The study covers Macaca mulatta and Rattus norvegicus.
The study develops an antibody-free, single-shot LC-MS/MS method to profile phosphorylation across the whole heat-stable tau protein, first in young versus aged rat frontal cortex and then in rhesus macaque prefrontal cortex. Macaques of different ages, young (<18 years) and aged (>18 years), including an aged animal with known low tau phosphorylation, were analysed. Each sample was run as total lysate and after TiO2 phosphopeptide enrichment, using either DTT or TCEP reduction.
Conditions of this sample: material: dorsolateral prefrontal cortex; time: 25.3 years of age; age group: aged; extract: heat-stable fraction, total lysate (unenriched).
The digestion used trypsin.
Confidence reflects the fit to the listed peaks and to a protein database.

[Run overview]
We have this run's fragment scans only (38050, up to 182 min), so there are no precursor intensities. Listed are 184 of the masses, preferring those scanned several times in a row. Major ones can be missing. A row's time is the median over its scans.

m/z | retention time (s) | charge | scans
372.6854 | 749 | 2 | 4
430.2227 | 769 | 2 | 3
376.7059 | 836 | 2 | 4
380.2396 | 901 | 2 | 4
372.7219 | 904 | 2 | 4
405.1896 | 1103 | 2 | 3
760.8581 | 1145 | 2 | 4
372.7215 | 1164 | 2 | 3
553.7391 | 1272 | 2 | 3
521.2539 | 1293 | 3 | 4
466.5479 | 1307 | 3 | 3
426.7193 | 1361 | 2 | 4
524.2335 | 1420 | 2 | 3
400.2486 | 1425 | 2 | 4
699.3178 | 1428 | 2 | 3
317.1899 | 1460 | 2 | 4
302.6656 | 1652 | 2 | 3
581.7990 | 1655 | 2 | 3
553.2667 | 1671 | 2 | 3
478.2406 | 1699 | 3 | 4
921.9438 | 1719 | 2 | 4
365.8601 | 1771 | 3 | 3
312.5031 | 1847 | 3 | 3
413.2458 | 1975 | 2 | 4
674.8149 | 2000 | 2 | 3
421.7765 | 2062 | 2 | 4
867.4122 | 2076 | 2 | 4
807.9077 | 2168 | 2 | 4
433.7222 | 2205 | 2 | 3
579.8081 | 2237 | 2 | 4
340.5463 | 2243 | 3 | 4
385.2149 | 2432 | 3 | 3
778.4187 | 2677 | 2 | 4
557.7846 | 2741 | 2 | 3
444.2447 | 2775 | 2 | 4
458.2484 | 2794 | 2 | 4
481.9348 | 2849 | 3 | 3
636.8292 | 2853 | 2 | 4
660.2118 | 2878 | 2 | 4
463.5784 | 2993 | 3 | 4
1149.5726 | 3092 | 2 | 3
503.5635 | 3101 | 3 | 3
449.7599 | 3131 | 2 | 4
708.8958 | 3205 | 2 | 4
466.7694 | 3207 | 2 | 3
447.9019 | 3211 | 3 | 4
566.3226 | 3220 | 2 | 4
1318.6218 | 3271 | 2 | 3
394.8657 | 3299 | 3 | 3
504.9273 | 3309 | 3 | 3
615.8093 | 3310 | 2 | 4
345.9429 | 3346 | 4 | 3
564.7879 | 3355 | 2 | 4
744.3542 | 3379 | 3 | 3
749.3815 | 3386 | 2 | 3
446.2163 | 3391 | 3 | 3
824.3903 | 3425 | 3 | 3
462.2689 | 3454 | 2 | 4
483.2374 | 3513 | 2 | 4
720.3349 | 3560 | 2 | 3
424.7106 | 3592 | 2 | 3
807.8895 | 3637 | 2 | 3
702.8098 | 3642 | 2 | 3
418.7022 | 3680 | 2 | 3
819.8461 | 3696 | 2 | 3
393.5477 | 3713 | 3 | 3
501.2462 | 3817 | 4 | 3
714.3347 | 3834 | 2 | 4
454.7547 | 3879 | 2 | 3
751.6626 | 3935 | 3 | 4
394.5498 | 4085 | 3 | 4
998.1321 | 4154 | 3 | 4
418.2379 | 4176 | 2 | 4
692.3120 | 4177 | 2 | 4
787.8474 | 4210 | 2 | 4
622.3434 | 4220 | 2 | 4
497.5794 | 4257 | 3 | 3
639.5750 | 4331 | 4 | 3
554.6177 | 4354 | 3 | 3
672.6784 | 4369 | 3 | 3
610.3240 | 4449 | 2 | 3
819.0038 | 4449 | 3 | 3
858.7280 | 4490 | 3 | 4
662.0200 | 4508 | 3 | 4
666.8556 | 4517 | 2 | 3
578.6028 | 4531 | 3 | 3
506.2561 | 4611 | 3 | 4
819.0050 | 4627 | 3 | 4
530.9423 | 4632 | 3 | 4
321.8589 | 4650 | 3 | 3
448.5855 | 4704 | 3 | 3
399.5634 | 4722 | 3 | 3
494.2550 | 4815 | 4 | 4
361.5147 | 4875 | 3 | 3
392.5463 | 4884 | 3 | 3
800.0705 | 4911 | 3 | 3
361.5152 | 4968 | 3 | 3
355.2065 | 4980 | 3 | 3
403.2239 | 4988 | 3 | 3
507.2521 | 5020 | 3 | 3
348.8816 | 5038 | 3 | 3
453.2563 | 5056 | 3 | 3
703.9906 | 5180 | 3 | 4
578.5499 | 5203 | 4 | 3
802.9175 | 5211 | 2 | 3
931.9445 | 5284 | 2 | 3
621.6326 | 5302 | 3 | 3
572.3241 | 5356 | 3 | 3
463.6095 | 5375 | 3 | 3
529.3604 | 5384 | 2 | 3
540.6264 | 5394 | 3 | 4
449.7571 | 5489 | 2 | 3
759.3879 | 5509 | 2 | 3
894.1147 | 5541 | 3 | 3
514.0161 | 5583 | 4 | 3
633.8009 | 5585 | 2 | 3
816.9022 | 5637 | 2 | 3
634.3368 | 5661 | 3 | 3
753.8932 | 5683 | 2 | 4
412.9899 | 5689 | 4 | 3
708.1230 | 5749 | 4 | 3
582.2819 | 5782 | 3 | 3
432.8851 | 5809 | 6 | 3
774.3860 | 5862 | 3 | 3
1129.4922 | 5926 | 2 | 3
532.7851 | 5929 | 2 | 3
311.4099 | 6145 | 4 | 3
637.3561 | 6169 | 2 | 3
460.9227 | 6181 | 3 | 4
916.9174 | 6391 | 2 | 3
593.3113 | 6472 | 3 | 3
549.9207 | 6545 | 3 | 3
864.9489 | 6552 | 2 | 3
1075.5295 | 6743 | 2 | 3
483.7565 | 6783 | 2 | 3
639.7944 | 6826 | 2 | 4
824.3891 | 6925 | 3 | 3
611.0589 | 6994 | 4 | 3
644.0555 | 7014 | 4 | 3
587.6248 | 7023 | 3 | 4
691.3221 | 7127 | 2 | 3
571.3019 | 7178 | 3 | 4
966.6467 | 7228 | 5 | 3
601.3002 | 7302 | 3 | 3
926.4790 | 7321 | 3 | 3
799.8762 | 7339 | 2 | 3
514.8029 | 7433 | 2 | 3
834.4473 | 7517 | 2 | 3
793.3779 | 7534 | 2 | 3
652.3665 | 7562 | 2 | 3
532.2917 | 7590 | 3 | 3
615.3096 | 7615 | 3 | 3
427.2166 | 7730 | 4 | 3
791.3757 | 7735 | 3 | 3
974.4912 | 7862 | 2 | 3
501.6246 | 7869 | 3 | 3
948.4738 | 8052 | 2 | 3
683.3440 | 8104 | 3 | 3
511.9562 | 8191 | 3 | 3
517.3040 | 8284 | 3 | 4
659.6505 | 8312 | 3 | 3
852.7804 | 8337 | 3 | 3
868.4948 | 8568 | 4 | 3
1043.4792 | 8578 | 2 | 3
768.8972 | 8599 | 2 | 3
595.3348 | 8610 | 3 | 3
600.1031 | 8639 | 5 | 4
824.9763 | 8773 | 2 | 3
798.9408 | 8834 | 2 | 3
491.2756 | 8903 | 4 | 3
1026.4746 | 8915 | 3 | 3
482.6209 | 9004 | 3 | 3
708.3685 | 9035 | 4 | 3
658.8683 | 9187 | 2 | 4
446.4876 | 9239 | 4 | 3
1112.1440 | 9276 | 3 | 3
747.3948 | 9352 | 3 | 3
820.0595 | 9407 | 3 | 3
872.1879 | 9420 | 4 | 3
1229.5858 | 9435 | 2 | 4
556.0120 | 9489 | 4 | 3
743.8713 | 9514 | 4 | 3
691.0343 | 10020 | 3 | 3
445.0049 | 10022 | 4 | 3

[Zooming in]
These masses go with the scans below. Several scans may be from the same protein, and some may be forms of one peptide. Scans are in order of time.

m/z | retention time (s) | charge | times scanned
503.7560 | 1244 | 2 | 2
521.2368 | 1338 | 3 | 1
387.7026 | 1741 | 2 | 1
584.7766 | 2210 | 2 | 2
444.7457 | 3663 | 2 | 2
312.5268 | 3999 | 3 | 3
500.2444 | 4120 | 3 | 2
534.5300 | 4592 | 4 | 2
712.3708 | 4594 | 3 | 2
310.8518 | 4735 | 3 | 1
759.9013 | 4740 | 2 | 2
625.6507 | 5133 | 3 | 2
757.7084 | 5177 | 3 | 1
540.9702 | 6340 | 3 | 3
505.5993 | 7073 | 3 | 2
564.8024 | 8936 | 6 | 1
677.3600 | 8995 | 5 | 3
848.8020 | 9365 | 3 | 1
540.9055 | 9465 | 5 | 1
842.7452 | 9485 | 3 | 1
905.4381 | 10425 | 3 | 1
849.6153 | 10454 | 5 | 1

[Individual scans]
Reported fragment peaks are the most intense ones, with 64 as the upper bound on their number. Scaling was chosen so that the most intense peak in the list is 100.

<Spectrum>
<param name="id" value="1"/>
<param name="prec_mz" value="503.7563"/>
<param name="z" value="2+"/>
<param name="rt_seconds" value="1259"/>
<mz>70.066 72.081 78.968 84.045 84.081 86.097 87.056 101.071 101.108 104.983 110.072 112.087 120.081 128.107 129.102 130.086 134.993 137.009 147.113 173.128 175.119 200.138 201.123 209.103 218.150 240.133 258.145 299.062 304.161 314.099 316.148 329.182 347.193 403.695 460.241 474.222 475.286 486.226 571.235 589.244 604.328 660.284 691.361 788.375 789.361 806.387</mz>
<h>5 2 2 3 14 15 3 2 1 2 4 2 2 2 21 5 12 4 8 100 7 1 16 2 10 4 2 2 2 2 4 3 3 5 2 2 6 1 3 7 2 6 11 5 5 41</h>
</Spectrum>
Matches: {"SIDSEKEAK": "confident"}
Source protein: Secretogranin-3 (EGK_17495, A0A8J8YHC9)
Assignments:
a2	173.128
y7	806.387
y1-H2O	129.102
b2	201.123
imm. L/I	86.097
imm. K-NH3	84.081
y6	691.361
y2	218.150
y1	147.113
y4	475.286
y1-NH3	130.086
b7	789.361
y7^2+	403.695
y7-H2O	788.375
b3	316.148
internal EK-H2O	240.133
y3-H2O	329.182
y3	347.193
imm. E-H2O	84.045
y5	604.328
internal SEKE	474.222
y8^2+	460.241
internal EK	258.145
y2-H2O	200.138
imm. K	101.108

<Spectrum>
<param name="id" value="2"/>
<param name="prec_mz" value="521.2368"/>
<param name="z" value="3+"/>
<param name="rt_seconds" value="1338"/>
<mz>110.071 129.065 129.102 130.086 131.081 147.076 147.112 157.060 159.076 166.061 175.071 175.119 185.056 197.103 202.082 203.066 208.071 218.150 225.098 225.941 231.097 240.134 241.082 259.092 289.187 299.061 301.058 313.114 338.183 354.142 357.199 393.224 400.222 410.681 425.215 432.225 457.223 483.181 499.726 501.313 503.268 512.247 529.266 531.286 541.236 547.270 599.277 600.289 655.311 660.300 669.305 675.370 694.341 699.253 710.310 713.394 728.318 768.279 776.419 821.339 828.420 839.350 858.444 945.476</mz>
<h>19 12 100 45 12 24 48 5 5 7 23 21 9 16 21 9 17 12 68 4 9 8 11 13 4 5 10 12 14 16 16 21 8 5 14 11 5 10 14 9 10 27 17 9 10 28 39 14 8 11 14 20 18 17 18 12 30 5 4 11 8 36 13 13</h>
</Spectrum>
Matches: {"SHEETDSTKEEAAK": "confident"}
Source protein: Secretogranin-3 (EGK_17495, A0A8J8YHC9)
Assignments:
y1-H2O	129.102
b2	225.098
y1	147.112
y1-NH3	130.086
y5	547.270
y6	675.370
imm. H	110.071
b6	699.253
y5-H2O	529.266
a2	197.103
b3	354.142
y6^2+	338.183
y12^2+	669.305
y2	218.150
y8^2+	432.225
y12-H2O^2+	660.300
b4	483.181
y4-H2O	400.222
b7-H2O	768.279
y3	289.187
y7	776.419

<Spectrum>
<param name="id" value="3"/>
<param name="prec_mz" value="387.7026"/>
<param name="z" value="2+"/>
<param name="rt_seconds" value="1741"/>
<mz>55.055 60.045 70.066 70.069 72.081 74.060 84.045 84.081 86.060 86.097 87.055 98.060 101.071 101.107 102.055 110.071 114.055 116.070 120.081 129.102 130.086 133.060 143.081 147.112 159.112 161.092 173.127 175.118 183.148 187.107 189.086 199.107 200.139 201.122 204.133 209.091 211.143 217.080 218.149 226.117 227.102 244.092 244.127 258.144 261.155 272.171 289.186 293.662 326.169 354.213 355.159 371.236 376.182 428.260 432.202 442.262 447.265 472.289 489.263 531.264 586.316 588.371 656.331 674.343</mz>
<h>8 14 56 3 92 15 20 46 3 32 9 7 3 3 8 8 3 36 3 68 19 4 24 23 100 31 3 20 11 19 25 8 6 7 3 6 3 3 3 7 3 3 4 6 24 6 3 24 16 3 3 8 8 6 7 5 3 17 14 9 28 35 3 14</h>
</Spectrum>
Matches: {"STPLDNK": "confident"}
Source protein: Secretogranin-3 (EGK_17495, A0A8J8YHC9)
Assignments:
y1-H2O	129.102
imm. P	70.066
imm. K-NH3	84.081
imm. L/I	86.097
a2	161.092
y5	586.316
b2	189.086
y2	261.155
y5^2+	293.662
y1	147.112
y1-NH3	130.086
internal PLD	326.169
imm. T	74.060
y4	489.263
a1	60.045
imm. N	87.055
y3	376.182
a3	258.144
y2-NH3	244.127
imm. K	101.107

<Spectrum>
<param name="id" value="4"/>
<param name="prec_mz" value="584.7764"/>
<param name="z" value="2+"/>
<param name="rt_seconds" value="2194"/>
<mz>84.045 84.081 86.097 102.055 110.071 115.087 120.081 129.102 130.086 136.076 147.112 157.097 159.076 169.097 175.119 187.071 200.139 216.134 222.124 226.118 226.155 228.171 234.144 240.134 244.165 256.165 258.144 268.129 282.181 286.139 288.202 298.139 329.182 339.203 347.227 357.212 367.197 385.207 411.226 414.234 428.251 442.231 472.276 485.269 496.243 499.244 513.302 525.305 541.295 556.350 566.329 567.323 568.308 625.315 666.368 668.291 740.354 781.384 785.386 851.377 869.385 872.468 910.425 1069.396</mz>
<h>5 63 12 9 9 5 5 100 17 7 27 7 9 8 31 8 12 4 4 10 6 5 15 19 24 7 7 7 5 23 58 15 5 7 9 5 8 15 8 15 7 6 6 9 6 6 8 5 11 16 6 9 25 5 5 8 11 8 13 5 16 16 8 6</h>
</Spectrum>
Matches: {"GNKEDYDLSK": "confident"}
Source protein: Secretogranin-3 (EGK_17495, A0A8J8YHC9)
Assignments:
y1-H2O	129.102
imm. K-NH3	84.081
y1	147.112
y1-NH3	130.086
y7	869.385
y2	234.144
imm. L/I	86.097
imm. E	102.055
y3	347.227
imm. Y	136.076
y8^2+	499.244
y7-H2O	851.377
y5	625.315
imm. E-H2O	84.045
y2-H2O	216.134

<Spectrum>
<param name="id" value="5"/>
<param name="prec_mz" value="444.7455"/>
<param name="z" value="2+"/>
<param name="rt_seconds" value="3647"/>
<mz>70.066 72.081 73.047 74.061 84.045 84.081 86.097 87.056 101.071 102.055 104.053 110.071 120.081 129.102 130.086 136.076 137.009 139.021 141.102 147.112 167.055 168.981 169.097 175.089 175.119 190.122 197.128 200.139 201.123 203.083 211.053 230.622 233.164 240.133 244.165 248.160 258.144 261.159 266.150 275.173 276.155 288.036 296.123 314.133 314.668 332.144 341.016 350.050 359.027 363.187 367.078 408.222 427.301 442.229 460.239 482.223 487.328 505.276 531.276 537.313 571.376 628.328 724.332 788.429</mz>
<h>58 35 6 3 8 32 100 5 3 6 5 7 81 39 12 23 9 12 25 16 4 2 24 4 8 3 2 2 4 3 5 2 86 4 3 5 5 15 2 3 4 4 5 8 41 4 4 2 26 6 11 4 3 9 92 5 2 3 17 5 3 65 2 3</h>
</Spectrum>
Matches: {"LFPAPSEK": "confident"}
Source protein: Secretogranin-3 (EGK_17495, A0A8J8YHC9)
Assignments:
imm. L/I	86.097
y4	460.239
a2	233.164
imm. F	120.081
y6	628.328
imm. P	70.066
y6^2+	314.668
y1-H2O	129.102
imm. K-NH3	84.081
internal PA-CO	141.102
internal PA	169.097
y5	531.276
y1	147.112
b2	261.159
y1-NH3	130.086
y4-H2O	442.229
internal PSE	314.133
imm. E-H2O	84.045
y3	363.187
imm. E	102.055
y2-H2O	258.144
internal PSE-H2O	296.123
internal PAPSE	482.223
y2	276.155
internal PAP	266.150
y4^2+	230.622

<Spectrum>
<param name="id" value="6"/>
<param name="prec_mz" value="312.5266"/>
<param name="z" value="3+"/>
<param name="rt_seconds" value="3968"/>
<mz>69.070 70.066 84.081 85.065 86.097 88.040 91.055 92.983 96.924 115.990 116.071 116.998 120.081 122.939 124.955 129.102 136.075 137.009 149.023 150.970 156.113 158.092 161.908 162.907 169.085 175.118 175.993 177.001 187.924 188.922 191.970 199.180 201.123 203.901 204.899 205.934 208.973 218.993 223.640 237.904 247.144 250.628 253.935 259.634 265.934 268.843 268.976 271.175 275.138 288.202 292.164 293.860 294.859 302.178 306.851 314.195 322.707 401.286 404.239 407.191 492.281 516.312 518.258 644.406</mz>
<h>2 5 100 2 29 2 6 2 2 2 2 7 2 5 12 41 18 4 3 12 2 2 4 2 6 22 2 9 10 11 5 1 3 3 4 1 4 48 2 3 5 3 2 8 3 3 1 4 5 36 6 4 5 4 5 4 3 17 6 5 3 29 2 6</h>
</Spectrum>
Matches: {"KYKDIIR": "confident"}
Source protein: Astrocytic phosphoprotein PEA-15 (Pea15, Q5U318, Rattus norvegicus)
Assignments:
imm. K-NH3	84.081
y2	288.202
imm. L/I	86.097
y4	516.312
y1	175.118
imm. Y	136.075
y3	401.286
b4-NH3^2+	259.634
y5	644.406
y6^2+	404.239
b2	292.164
p-NH3^3+	306.851
internal YKD	407.191
b2-NH3	275.138
y2-NH3	271.175
y5-NH3^2+	314.195
y5^2+	322.707
b4-NH3	518.258
imm. D	88.040
y1-NH3	158.092

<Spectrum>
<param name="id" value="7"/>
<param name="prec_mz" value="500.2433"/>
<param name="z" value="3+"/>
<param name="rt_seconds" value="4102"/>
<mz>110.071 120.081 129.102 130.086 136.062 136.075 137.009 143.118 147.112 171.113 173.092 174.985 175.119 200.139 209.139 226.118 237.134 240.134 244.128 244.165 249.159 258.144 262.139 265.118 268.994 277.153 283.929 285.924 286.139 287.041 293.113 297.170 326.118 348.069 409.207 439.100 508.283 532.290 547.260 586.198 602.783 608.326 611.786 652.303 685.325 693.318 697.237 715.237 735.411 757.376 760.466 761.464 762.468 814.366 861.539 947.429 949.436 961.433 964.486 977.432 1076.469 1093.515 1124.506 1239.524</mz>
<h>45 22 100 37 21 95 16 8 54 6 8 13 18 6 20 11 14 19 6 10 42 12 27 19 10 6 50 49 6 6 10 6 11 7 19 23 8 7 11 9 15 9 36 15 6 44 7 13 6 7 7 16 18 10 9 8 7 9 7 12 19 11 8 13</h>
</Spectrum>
Matches: {"IYEENDRAVFDK": "confident"}
Source protein: Secretogranin-3 (EGK_17495, A0A8J8YHC9)
Assignments:
y1-H2O	129.102
imm. Y	136.075
y1	147.112
y11^2+	693.318
a2	249.159
y1-NH3	130.086
y10^2+	611.786
y2	262.139
imm. F	120.081
y3	409.207
y10-H2O^2+	602.783
y9^2+	547.260
y9	1093.515
y8	964.486
y6	735.411
b2	277.153
y2-H2O	244.128

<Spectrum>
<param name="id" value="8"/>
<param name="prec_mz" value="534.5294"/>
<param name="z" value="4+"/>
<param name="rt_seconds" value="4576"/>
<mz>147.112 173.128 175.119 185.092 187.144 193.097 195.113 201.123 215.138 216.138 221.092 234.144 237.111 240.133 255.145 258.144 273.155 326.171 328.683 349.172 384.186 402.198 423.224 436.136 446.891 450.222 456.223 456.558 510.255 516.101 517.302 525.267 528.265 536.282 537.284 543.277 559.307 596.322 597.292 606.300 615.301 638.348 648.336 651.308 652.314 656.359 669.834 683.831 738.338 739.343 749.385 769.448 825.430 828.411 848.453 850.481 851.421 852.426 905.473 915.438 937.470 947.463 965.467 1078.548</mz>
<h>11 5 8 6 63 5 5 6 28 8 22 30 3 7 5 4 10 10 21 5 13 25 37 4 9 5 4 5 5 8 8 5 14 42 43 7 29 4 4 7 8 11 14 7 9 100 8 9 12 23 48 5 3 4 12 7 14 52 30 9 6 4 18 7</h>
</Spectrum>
Matches: {"GSKEPSTKEPSTHIPPLDSK": "confident"}
Source protein: Protein phosphatase 1 regulatory subunit 1A (EGK_03740, A0A8J8XGA7)
Assignments:
y6	656.359
internal PSTHI	536.282
internal PPLD	423.224
y2	234.144
y5	559.307
b4	402.198
y6^2+	328.683
b4-H2O	384.186
y1	147.112
y6-H2O	638.348
internal PLD	326.171
b3	273.155
b13^2+	683.831
b12^2+	615.301
internal PSTKE	543.277
b12-H2O^2+	606.300
y7	769.448
b3-H2O	255.145
b13^3+ M+1	456.558
internal PPLDS	510.255
y3	349.172
b13^3+	456.223
y11^2+	596.322

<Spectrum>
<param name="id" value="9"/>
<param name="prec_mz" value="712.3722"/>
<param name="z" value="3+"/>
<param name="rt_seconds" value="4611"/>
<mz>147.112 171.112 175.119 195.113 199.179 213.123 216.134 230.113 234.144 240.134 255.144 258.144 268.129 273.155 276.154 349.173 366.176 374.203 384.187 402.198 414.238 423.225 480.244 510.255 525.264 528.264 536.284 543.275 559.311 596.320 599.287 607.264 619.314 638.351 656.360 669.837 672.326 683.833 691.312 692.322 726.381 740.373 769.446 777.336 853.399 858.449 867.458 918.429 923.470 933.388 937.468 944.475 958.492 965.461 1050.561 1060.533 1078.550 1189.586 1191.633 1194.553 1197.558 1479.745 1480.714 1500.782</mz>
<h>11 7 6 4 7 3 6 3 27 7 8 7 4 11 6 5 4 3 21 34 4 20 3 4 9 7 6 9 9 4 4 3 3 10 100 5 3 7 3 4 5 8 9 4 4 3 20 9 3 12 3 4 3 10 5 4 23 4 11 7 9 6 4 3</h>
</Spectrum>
Same neutral mass as scan 8, in a different charge state. The peaks in common include that scan's b13^2+, y1, y2, y3, y5, y6, y7 and y11^2+.
Matches: {"GSKEPSTKEPSTHIPPLDSK": "fairly confident"}
Source protein: Protein phosphatase 1 regulatory subunit 1A (EGK_03740, A0A8J8XGA7)
Assignments:
y6	656.360
b4	402.198
y2	234.144
b4-H2O	384.187
y16^2+	867.458
internal PPLD	423.225
b3	273.155
y1	147.112
y11	1191.633
y6-H2O	638.351
internal PSTKE	543.275
y5	559.311
y7	769.446
b14^2+	740.373
b3-H2O	255.144
internal KE-H2O	240.134
internal KE	258.144
b13^2+	683.833
y2-H2O	216.134
b14	1479.745
internal PSTHI	536.284
y3	349.173
b9	944.475
internal PP	195.113
internal PPLDS	510.255
y11^2+	596.320
y16-H2O^2+	858.449
a4	374.203
y17-NH3^2+	923.470

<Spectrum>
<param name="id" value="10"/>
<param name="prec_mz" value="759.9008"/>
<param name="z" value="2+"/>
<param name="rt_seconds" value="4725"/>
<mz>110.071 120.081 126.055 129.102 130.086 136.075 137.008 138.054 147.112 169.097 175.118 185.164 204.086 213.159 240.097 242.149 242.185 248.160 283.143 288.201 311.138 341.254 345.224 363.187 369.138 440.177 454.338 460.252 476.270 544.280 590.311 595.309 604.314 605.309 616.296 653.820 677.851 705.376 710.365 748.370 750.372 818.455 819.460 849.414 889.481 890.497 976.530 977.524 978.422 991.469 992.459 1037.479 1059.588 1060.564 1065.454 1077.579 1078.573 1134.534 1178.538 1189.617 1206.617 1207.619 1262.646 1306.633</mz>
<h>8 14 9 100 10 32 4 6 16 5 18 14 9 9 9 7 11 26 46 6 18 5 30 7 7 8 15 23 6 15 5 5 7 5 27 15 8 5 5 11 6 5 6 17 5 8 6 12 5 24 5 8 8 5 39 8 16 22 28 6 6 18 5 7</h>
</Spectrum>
Matches: {"VLKISEEDELDTK": "confident"}
Source protein: Astrocytic phosphoprotein PEA-15 (Pea15, Q5U318, Rattus norvegicus)
Assignments:
y1-H2O	129.102
y9	1065.454
y10	1178.538
y2	248.160
y1	147.112
y11^2+	653.820
b4	454.338
a2	185.164
y1-NH3	130.086
b2	213.159
y11	1306.633
y3	363.187
y4	476.270
b3	341.254
y12^2+	710.365
y8	978.422
y5	605.309
Looks chimeric with: YFETSALKEEATK [z=2] - b2 311.138, b3 440.177, y6 705.376, y7 818.455, y9 976.530, y10 1077.579, y11 1206.617

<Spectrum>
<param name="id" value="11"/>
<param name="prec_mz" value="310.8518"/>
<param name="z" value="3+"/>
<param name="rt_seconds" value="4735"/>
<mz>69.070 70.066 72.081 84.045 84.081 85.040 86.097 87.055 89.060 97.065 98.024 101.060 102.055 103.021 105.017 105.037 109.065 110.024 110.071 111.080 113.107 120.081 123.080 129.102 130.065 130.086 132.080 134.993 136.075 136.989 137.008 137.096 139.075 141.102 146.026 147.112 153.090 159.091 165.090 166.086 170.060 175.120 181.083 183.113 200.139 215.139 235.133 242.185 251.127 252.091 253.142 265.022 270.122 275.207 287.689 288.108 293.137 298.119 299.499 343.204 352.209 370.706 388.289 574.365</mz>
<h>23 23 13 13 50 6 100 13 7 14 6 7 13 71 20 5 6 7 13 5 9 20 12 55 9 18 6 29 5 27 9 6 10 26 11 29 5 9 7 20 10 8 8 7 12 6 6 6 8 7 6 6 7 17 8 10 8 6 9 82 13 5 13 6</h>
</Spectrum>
Matches: {"NIEWLKK": "confident"}
Source protein: Secretogranin-3 (EGK_17495, A0A8J8YHC9)
Assignments:
imm. L/I	86.097
y5-H2O^2+	343.204
y1-H2O	129.102
imm. K-NH3	84.081
y1	147.112
y1-NH3	130.086
y2	275.207
imm. E	102.055
imm. E-H2O	84.045
a1	87.055
y3	388.289
y5^2+	352.209
a2	200.139
imm. W	159.091
y4^2+	287.689
y4	574.365

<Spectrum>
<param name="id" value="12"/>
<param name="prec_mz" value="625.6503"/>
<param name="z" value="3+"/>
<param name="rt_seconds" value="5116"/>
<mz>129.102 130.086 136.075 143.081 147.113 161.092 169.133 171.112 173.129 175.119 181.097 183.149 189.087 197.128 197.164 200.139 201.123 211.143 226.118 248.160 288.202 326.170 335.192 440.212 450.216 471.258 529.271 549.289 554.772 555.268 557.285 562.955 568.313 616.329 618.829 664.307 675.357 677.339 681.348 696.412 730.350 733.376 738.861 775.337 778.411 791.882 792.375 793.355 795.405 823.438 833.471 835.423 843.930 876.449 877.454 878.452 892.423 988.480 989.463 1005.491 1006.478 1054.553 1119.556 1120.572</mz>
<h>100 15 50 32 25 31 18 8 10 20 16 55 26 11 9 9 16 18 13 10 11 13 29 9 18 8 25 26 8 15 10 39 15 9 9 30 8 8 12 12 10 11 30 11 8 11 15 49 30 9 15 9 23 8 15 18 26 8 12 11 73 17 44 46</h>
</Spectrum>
Relative to scan 3, this peptide measures about 1100.54 Da heavier. The peaks in common include that scan's b2 and y1. Shifted by that mass, divided by the ion's charge: scan 3's y5^2+ to 843.930 (y15^2+ here).
Matches: {"STPLDNKLNVEDVDSTK": "confident"}
Source protein: Secretogranin-3 (EGK_17495, A0A8J8YHC9)
Assignments:
y1-H2O	129.102
y7	793.355
y10	1119.556
y15^3+	562.955
a2	161.092
y14^2+	795.405
y6	664.307
y13^2+	738.861
y3	335.192
b2	189.087
y5	549.289
y8	892.423
y1	147.113
y15^2+	843.930
y4	450.216
y1-NH3	130.086
internal PLD	326.170
y12^2+	681.348
y13-NH3^2+	730.350
y2	248.160
y15-NH3^2+	835.423
internal PLDN	440.212
internal LDNK	471.258

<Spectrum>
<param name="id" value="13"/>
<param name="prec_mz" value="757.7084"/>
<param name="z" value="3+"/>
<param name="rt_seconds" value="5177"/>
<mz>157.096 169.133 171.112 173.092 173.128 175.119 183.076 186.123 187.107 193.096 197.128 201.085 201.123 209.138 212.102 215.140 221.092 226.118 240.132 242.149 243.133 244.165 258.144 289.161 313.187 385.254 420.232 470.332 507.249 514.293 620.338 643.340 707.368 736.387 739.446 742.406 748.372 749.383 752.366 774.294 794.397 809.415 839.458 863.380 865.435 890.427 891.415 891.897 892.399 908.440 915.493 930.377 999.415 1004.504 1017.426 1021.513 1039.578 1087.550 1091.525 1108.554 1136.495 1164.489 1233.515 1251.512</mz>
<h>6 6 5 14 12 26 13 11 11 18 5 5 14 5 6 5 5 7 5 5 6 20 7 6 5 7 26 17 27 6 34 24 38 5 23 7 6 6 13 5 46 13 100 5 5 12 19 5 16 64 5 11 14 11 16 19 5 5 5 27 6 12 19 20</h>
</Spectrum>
Matches: {"EAGPSSSDVSGKESIPVEEPLR with an M+1 precursor": "fairly confident"}
Source protein: Calmodulin regulated spectrin associated protein 1 (CAMSAP1, A0A5F8AU62)
Assignments:
y7	839.458
y1	175.119
y7^2+	420.232
y5	643.340
a2	173.092
b2-H2O	183.076
internal AGP	226.118
y6	742.406
y3	385.254
y4	514.293
y9	1039.578
b2	201.085

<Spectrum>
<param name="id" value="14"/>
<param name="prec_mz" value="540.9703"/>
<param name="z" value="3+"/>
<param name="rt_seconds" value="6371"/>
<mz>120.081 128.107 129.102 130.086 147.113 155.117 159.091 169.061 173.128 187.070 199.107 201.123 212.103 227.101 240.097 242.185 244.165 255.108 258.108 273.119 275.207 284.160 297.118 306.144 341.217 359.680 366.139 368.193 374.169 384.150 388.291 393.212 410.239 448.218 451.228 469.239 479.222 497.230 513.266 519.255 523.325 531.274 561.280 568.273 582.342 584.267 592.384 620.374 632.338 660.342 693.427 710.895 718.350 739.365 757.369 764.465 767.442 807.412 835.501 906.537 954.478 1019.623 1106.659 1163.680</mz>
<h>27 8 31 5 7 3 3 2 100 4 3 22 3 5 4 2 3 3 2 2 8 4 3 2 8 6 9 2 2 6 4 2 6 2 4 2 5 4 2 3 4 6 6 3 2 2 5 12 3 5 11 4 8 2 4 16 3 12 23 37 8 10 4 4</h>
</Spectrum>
Matches: {"TVEGAGSIAAATGFIKK": "confident"}
Source protein: Alpha-synuclein (SNCA, P61143)
Assignments:
a2	173.128
y9	906.537
y1-H2O	129.102
imm. F	120.081
y8	835.501
b2	201.123
y7	764.465
y6	693.427
y10	1019.623
y2	275.207
y1	147.113
y5	592.384
y1-NH3	130.086
internal EG	187.070
y12	1163.680
b6-H2O	497.230
y11	1106.659
y3	388.291
y15^2+	710.895
internal EGA-H2O	240.097
internal TGF	306.144
y12^2+	582.342
internal GAGS	273.119
internal IK	242.185
internal EG-H2O	169.061
internal EGA	258.108
b7-H2O	584.267

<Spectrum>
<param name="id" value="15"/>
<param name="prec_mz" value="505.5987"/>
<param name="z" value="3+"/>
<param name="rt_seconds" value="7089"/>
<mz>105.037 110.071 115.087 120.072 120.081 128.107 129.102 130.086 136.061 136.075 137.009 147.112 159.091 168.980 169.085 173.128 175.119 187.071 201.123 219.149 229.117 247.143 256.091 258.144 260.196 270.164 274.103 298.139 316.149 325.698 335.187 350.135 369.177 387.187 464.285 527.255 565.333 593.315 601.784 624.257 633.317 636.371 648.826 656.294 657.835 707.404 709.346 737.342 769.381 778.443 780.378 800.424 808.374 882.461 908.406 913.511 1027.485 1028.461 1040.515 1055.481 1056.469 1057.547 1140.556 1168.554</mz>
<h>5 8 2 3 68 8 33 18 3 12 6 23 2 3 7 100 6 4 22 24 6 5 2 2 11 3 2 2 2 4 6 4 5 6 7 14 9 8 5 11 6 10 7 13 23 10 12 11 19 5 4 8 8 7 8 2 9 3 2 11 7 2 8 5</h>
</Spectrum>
Matches: unknown

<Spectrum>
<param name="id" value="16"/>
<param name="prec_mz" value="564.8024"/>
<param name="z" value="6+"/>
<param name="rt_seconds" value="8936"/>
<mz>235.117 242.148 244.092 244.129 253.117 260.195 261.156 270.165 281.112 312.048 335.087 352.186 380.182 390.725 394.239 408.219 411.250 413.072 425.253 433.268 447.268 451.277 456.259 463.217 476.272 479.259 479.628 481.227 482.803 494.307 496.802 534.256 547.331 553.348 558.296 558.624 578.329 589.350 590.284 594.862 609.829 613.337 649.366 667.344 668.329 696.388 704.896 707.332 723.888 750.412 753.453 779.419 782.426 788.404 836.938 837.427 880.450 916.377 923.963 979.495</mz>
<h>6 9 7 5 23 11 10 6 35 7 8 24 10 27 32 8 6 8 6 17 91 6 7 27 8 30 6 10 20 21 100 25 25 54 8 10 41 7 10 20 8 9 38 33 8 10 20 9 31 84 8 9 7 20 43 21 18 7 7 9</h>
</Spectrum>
Matches: {"RRPTPATLVLTSDQSSPEIDEDRIPNPHLK with an M+1 precursor": "fairly confident"}
Source protein: Protein phosphatase 1 regulatory subunit 1A (EGK_03740, A0A8J8XGA7)
Assignments:
b9^2+	496.802
b8^2+	447.268
b10^2+	553.348
y14^2+	836.938
y11^2+	667.344
y12^2+	723.888
b7^2+	390.725
y4	494.307
b11-H2O^2+	594.862
y13^2+	788.404
b13^2+	704.896
y15^2+	880.450
y2	260.195
b13-NH3^2+	696.388
y17-NH3^2+	979.495
y14^3+	558.296
y10^2+	609.829
y16^2+	923.963
internal DQ	244.092
internal PH	235.117

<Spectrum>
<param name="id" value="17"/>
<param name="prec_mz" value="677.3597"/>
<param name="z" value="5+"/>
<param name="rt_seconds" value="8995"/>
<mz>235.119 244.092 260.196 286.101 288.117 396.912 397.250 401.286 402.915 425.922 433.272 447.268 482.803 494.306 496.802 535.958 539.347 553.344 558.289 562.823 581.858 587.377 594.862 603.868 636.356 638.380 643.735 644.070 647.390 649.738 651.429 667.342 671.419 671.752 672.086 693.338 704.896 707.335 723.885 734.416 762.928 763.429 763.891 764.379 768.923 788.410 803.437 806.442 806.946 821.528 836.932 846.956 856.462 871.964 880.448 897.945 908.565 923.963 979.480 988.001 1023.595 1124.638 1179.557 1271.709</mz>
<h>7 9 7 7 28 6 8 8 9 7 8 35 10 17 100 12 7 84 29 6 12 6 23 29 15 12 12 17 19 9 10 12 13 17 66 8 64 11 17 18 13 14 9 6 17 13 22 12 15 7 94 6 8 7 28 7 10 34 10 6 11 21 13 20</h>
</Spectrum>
Matches: {"RRPTPATLVLTSDQSSPEIDEDRIPNPHLK": "confident"}
Source protein: Protein phosphatase 1 regulatory subunit 1A (EGK_03740, A0A8J8XGA7)
Assignments:
b9^2+	496.802
y14^2+	836.932
b10^2+	553.344
b13^2+	704.896
b8^2+	447.268
y16^2+	923.963
b11^2+	603.868
y14^3+	558.289
y15^2+	880.448
b11-H2O^2+	594.862
b15-H2O^2+	803.437
b12^2+	647.390
b14^2+	768.923
y4	494.306
y12^2+	723.885
y13^2+	788.410
b12-H2O^2+	638.380
y11^2+	667.342
y17-NH3^2+	979.480
internal DQ	244.092
b11^3+	402.915
y3	397.250
internal PH	235.119
y2	260.196
y17^2+	988.001
b16-H2O^2+	846.956

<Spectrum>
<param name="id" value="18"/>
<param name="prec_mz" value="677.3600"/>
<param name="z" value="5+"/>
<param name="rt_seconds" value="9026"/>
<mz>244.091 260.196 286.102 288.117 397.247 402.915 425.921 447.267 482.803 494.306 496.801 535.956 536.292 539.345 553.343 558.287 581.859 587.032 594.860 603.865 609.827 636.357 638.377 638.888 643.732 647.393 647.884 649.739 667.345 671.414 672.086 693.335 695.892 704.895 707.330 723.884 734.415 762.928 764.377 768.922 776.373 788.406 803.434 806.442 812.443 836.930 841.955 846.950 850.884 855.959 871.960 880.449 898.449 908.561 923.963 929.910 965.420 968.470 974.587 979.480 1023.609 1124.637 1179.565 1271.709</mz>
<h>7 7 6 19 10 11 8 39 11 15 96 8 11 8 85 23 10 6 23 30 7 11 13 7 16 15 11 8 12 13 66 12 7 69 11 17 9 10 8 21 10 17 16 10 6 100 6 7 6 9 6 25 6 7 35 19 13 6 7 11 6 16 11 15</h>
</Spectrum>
The same precursor as scan 17. Recurring here: that scan's y4, y11^2+, y12^2+, y13^2+, y14^2+, y14^3+, y15^2+ and y16^2+.
Matches: {"RRPTPATLVLTSDQSSPEIDEDRIPNPHLK": "confident"}
Source protein: Protein phosphatase 1 regulatory subunit 1A (EGK_03740, A0A8J8XGA7)
Assignments:
y14^2+	836.930
b9^2+	496.801
b10^2+	553.343
b13^2+	704.895
b8^2+	447.267
y16^2+	923.963
b11^2+	603.865
y15^2+	880.449
b11-H2O^2+	594.860
y14^3+	558.287
b14^2+	768.922
y12^2+	723.884
y13^2+	788.406
b15-H2O^2+	803.434
y4	494.306
b12-H2O^2+	638.377
y11^2+	667.345
y17-NH3^2+	979.480
b11^3+	402.915
b16^2+	855.959
y8	974.587
b16-H2O^2+	846.950
internal DQ	244.091
b13-H2O^2+	695.892
y2	260.196
y10^2+	609.827
b15^2+	812.443

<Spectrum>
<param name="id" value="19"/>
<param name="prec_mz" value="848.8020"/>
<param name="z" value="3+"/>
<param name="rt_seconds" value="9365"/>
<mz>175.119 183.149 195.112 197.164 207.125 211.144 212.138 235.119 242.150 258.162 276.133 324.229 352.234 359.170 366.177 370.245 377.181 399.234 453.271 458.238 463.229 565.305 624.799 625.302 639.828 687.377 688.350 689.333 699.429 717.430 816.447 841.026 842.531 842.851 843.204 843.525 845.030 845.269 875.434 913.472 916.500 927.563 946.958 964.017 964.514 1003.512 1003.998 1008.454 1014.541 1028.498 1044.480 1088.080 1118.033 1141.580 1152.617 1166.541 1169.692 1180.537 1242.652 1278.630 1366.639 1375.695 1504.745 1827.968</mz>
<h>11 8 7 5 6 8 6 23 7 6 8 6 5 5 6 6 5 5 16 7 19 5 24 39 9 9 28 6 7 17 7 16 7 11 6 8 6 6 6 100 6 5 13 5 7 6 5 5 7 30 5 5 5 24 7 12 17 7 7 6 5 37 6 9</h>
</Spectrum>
Matches: {"KIQFTVPLLEPHLDPEAAEQIR": "confident"}
Source protein: Protein phosphatase 1 regulatory subunit 1A (EGK_03740, A0A8J8XGA7)
Assignments:
y8	913.472
y12	1375.695
y9	1028.498
y12^2+	688.350
y10	1141.580
internal PH	235.119
internal PHLD	463.229
b10	1169.692
b6	717.430
internal PLLE	453.271
y1	175.119
y16	1827.968
y6	687.377
y11^2+	639.828
internal QF	276.133
internal PL	211.144
internal PL-CO	183.149
y18^2+	1014.541
internal IQ	242.150
y17^2+ M+1	964.514
internal PH-CO	207.125
y13	1504.745
b3	370.245
internal PLL	324.229
y11	1278.630
internal HLD	366.177
internal QFT	377.181
internal QFT-H2O	359.170
y17^2+	964.017
b3-H2O	352.234
y19^2+	1088.080
y3-NH3	399.234
b8	927.563

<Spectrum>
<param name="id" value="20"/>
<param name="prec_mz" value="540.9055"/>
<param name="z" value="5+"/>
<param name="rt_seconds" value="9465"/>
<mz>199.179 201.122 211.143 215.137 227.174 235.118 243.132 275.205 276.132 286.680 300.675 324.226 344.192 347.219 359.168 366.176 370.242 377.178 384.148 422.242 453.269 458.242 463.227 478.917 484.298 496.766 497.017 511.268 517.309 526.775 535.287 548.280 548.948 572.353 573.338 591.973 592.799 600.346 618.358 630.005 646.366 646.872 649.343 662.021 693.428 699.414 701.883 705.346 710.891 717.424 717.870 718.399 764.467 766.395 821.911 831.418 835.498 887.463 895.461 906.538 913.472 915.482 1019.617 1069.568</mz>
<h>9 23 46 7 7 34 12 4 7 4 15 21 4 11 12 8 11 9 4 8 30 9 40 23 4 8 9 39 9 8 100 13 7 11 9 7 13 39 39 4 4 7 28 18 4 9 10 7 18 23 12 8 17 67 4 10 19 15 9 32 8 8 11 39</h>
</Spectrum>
Against scan 19, the neutral mass is about 156.11 Da heavier. Shared peaks include that scan's b3 and b6. Shifted by that mass, divided by the ion's charge: that scan's y8 to 1069.568 (y9 here), y11^2+ to 717.870 (y12^2+ here), y12^2+ to 766.395 (y13^2+ here).
Matches: {"KIQFTVPLLEPHLDPEAAEQIRR": "fairly confident"}
Source protein: Protein phosphatase 1 regulatory subunit 1A (EGK_03740, A0A8J8XGA7)
Assignments:
y9^2+	535.287
y13^2+	766.395
internal PL	211.143
internal PHLD	463.227
b5	618.358
b5-H2O	600.346
y9	1069.568
y13^3+	511.268
internal PH	235.118
internal PLLE	453.269
y11^2+	649.343
b6	717.424
internal TV	201.122
y12^3+	478.917
internal PLL	324.226
y17^3+	662.021
b5-H2O^2+	300.675
y15^2+	887.463
y10^2+	592.799
internal LE	243.132
y12^2+	717.870
internal QFT-H2O	359.168
b3	370.242
y4	572.353
internal LL-CO	199.179
b6-H2O	699.414
internal QFT	377.178
b4	517.309
y9-NH3^2+	526.775
y7^2+	422.242
internal HLD	366.176
internal QF	276.132
internal LE-CO	215.137
internal LL	227.174
y15^3+	591.973
y14-H2O^2+	821.911
y4^2+	286.680

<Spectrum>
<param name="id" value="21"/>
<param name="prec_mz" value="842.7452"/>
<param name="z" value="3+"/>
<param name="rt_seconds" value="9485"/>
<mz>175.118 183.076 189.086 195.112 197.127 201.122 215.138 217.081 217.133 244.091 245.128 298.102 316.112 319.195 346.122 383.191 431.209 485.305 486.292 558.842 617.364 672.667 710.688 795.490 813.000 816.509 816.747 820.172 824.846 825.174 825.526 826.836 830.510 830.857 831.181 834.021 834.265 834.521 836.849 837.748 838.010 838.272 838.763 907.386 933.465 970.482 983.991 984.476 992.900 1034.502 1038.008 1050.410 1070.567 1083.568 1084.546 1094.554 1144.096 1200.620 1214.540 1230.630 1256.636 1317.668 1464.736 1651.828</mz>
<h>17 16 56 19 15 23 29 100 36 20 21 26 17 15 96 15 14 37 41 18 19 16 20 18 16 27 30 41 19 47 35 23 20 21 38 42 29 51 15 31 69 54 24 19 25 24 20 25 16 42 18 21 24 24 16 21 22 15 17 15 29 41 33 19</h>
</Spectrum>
Matches: {"SEEITTGSAWFSFLESHNKLDK": "confident"}
Source protein: Astrocytic phosphoprotein PEA-15 (Pea15, Q5U318, Rattus norvegicus)
Assignments:
b2	217.081
b3	346.122
a2	189.086
y18^2+	1034.502
y4-NH3	486.292
y11	1317.668
y4-H2O	485.305
y12	1464.736
y16^2+	933.465
y8	970.482
y9	1083.568
y17^2+	983.991
y5	617.364
y10	1230.630

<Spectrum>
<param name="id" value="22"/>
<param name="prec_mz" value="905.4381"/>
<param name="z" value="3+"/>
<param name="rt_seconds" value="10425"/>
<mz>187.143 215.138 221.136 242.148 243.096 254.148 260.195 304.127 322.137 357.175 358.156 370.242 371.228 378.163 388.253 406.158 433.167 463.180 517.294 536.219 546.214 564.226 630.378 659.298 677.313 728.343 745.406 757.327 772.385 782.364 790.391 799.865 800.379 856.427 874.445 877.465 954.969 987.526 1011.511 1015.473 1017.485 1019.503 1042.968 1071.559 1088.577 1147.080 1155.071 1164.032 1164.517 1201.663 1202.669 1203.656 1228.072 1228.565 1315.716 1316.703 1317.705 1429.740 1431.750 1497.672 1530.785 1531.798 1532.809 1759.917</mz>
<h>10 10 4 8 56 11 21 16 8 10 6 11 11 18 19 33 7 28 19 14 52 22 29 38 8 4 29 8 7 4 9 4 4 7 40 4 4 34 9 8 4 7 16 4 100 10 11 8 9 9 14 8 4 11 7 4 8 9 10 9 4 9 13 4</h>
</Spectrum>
Matches: {"AEYGT(+79.97)LLQDLTNNITLEDLEQLK": "tentative", "AEY(+79.97)GTLLQDLTNNITLEDLEQLK": "doubtful"}
Source protein: Astrocytic phosphoprotein PEA-15 (Pea15, Q5U318, Rattus norvegicus)
Assignments for the leading candidate:
y9	1088.577
y7	874.445
y8	987.526
y6	745.406
y5	630.378
y2	260.195
y3	388.253
y4	517.294
y10 M+1	1202.669
y3-H2O	370.242
y3-NH3	371.228
internal LQD	357.175
y10	1201.663
y12	1429.740
y11	1315.716
y7-H2O	856.427
internal LED	358.156
y13	1530.785
y9-NH3	1071.559

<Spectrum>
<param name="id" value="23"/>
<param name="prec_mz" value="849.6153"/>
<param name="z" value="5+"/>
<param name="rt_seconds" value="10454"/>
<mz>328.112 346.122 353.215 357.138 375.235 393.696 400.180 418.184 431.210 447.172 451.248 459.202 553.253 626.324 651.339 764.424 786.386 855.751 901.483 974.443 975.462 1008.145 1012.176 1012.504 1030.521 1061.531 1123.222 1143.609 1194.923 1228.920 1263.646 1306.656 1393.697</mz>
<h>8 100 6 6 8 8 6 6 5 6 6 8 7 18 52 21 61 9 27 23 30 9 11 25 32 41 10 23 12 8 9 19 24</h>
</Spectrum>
Matches: {"SEEITTGSAWFSFLESHN(+0.98)KLDKDNLSYIEHIFEISR": "doubtful", "SEEITTGSAWFSFLESHNKLDKDNLSYIEHIFEISR with an M+1 precursor": "doubtful", "SEEITTGSAWFSFLESHNKLDKDN(+0.98)LSYIEHIFEISR": "doubtful"}
Source protein: Astrocytic phosphoprotein PEA-15 (Pea15, Q5U318, Rattus norvegicus), if the peptide is right
Assignments for the leading candidate:
b3	346.122
y5	651.339
y26^3+	1061.531
y8	1030.521
y7	901.483
y25^3+	1012.504
y11	1393.697
y9	1143.609
y6	764.424
y10	1306.656
y31^3+	1228.920
b3-H2O	328.112
b4	459.202
y3	375.235
y7^2+	451.248
a4	431.210

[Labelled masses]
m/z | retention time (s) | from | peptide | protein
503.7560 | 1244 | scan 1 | SIDSEKEAK | Secretogranin-3 (A0A8J8YHC9)
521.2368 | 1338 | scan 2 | SHEETDSTKEEAAK | Secretogranin-3 (A0A8J8YHC9)
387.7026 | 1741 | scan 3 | STPLDNK | Secretogranin-3 (A0A8J8YHC9)
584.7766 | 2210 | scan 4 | GNKEDYDLSK | Secretogranin-3 (A0A8J8YHC9)
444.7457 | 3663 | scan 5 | LFPAPSEK | Secretogranin-3 (A0A8J8YHC9)
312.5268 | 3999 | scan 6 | KYKDIIR | Pea15
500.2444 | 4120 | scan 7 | IYEENDRAVFDK | Secretogranin-3 (A0A8J8YHC9)
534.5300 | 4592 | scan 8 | GSKEPSTKEPSTHIPPLDSK | Protein phosphatase 1 regulatory subunit 1A (A0A8J8XGA7)
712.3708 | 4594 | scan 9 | GSKEPSTKEPSTHIPPLDSK | Protein phosphatase 1 regulatory subunit 1A (A0A8J8XGA7)
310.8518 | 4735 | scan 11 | NIEWLKK | Secretogranin-3 (A0A8J8YHC9)
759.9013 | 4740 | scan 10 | VLKISEEDELDTK | Pea15
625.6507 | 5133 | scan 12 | STPLDNKLNVEDVDSTK | Secretogranin-3 (A0A8J8YHC9)
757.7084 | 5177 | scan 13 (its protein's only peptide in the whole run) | EAGPSSSDVSGKESIPVEEPLR with an M+1 precursor | CAMSAP1 (rests on one peptide)
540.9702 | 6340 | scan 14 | TVEGAGSIAAATGFIKK | SNCA
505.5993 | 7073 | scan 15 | no label | -
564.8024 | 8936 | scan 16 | RRPTPATLVLTSDQSSPEIDEDRIPNPHLK with an M+1 precursor | Protein phosphatase 1 regulatory subunit 1A (A0A8J8XGA7)
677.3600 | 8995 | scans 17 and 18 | RRPTPATLVLTSDQSSPEIDEDRIPNPHLK | Protein phosphatase 1 regulatory subunit 1A (A0A8J8XGA7)
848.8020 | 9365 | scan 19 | KIQFTVPLLEPHLDPEAAEQIR | Protein phosphatase 1 regulatory subunit 1A (A0A8J8XGA7)
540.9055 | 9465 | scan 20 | KIQFTVPLLEPHLDPEAAEQIRR | Protein phosphatase 1 regulatory subunit 1A (A0A8J8XGA7)
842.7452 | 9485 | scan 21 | SEEITTGSAWFSFLESHNKLDK | Pea15
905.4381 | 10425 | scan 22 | AEYGT(+79.97)LLQDLTNNITLEDLEQLK (site uncertain) | Pea15
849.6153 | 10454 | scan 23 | SEEITTGSAWFSFLESHN(+0.98)KLDKDNLSYIEHIFEISR (only a guess) | Pea15, if the peptide is right

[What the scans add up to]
- Scans 1, 2, 3, 4, 5, 7, 11 and 12: 8 peptides of Secretogranin-3 (EGK_17495, A0A8J8YHC9). These scans cover residues 96-112, 159-170, 286-294, 354-375, 415-421 and 426-435 of its 468 residues.
- Scans 6, 10, 21 and 22: 4 peptides of Astrocytic phosphoprotein PEA-15 (Pea15, Q5U318, Rattus norvegicus). These scans cover residues 2-24, 36-57, 86-98 and 107-113 of its 130 residues. Scan 23 may belong here too.
- Scans 8, 9, 16, 17, 18, 19 and 20: 4 peptides of Protein phosphatase 1 regulatory subunit 1A (EGK_03740, A0A8J8XGA7). These scans cover residues 9-61 and 147-166 of its 171 residues.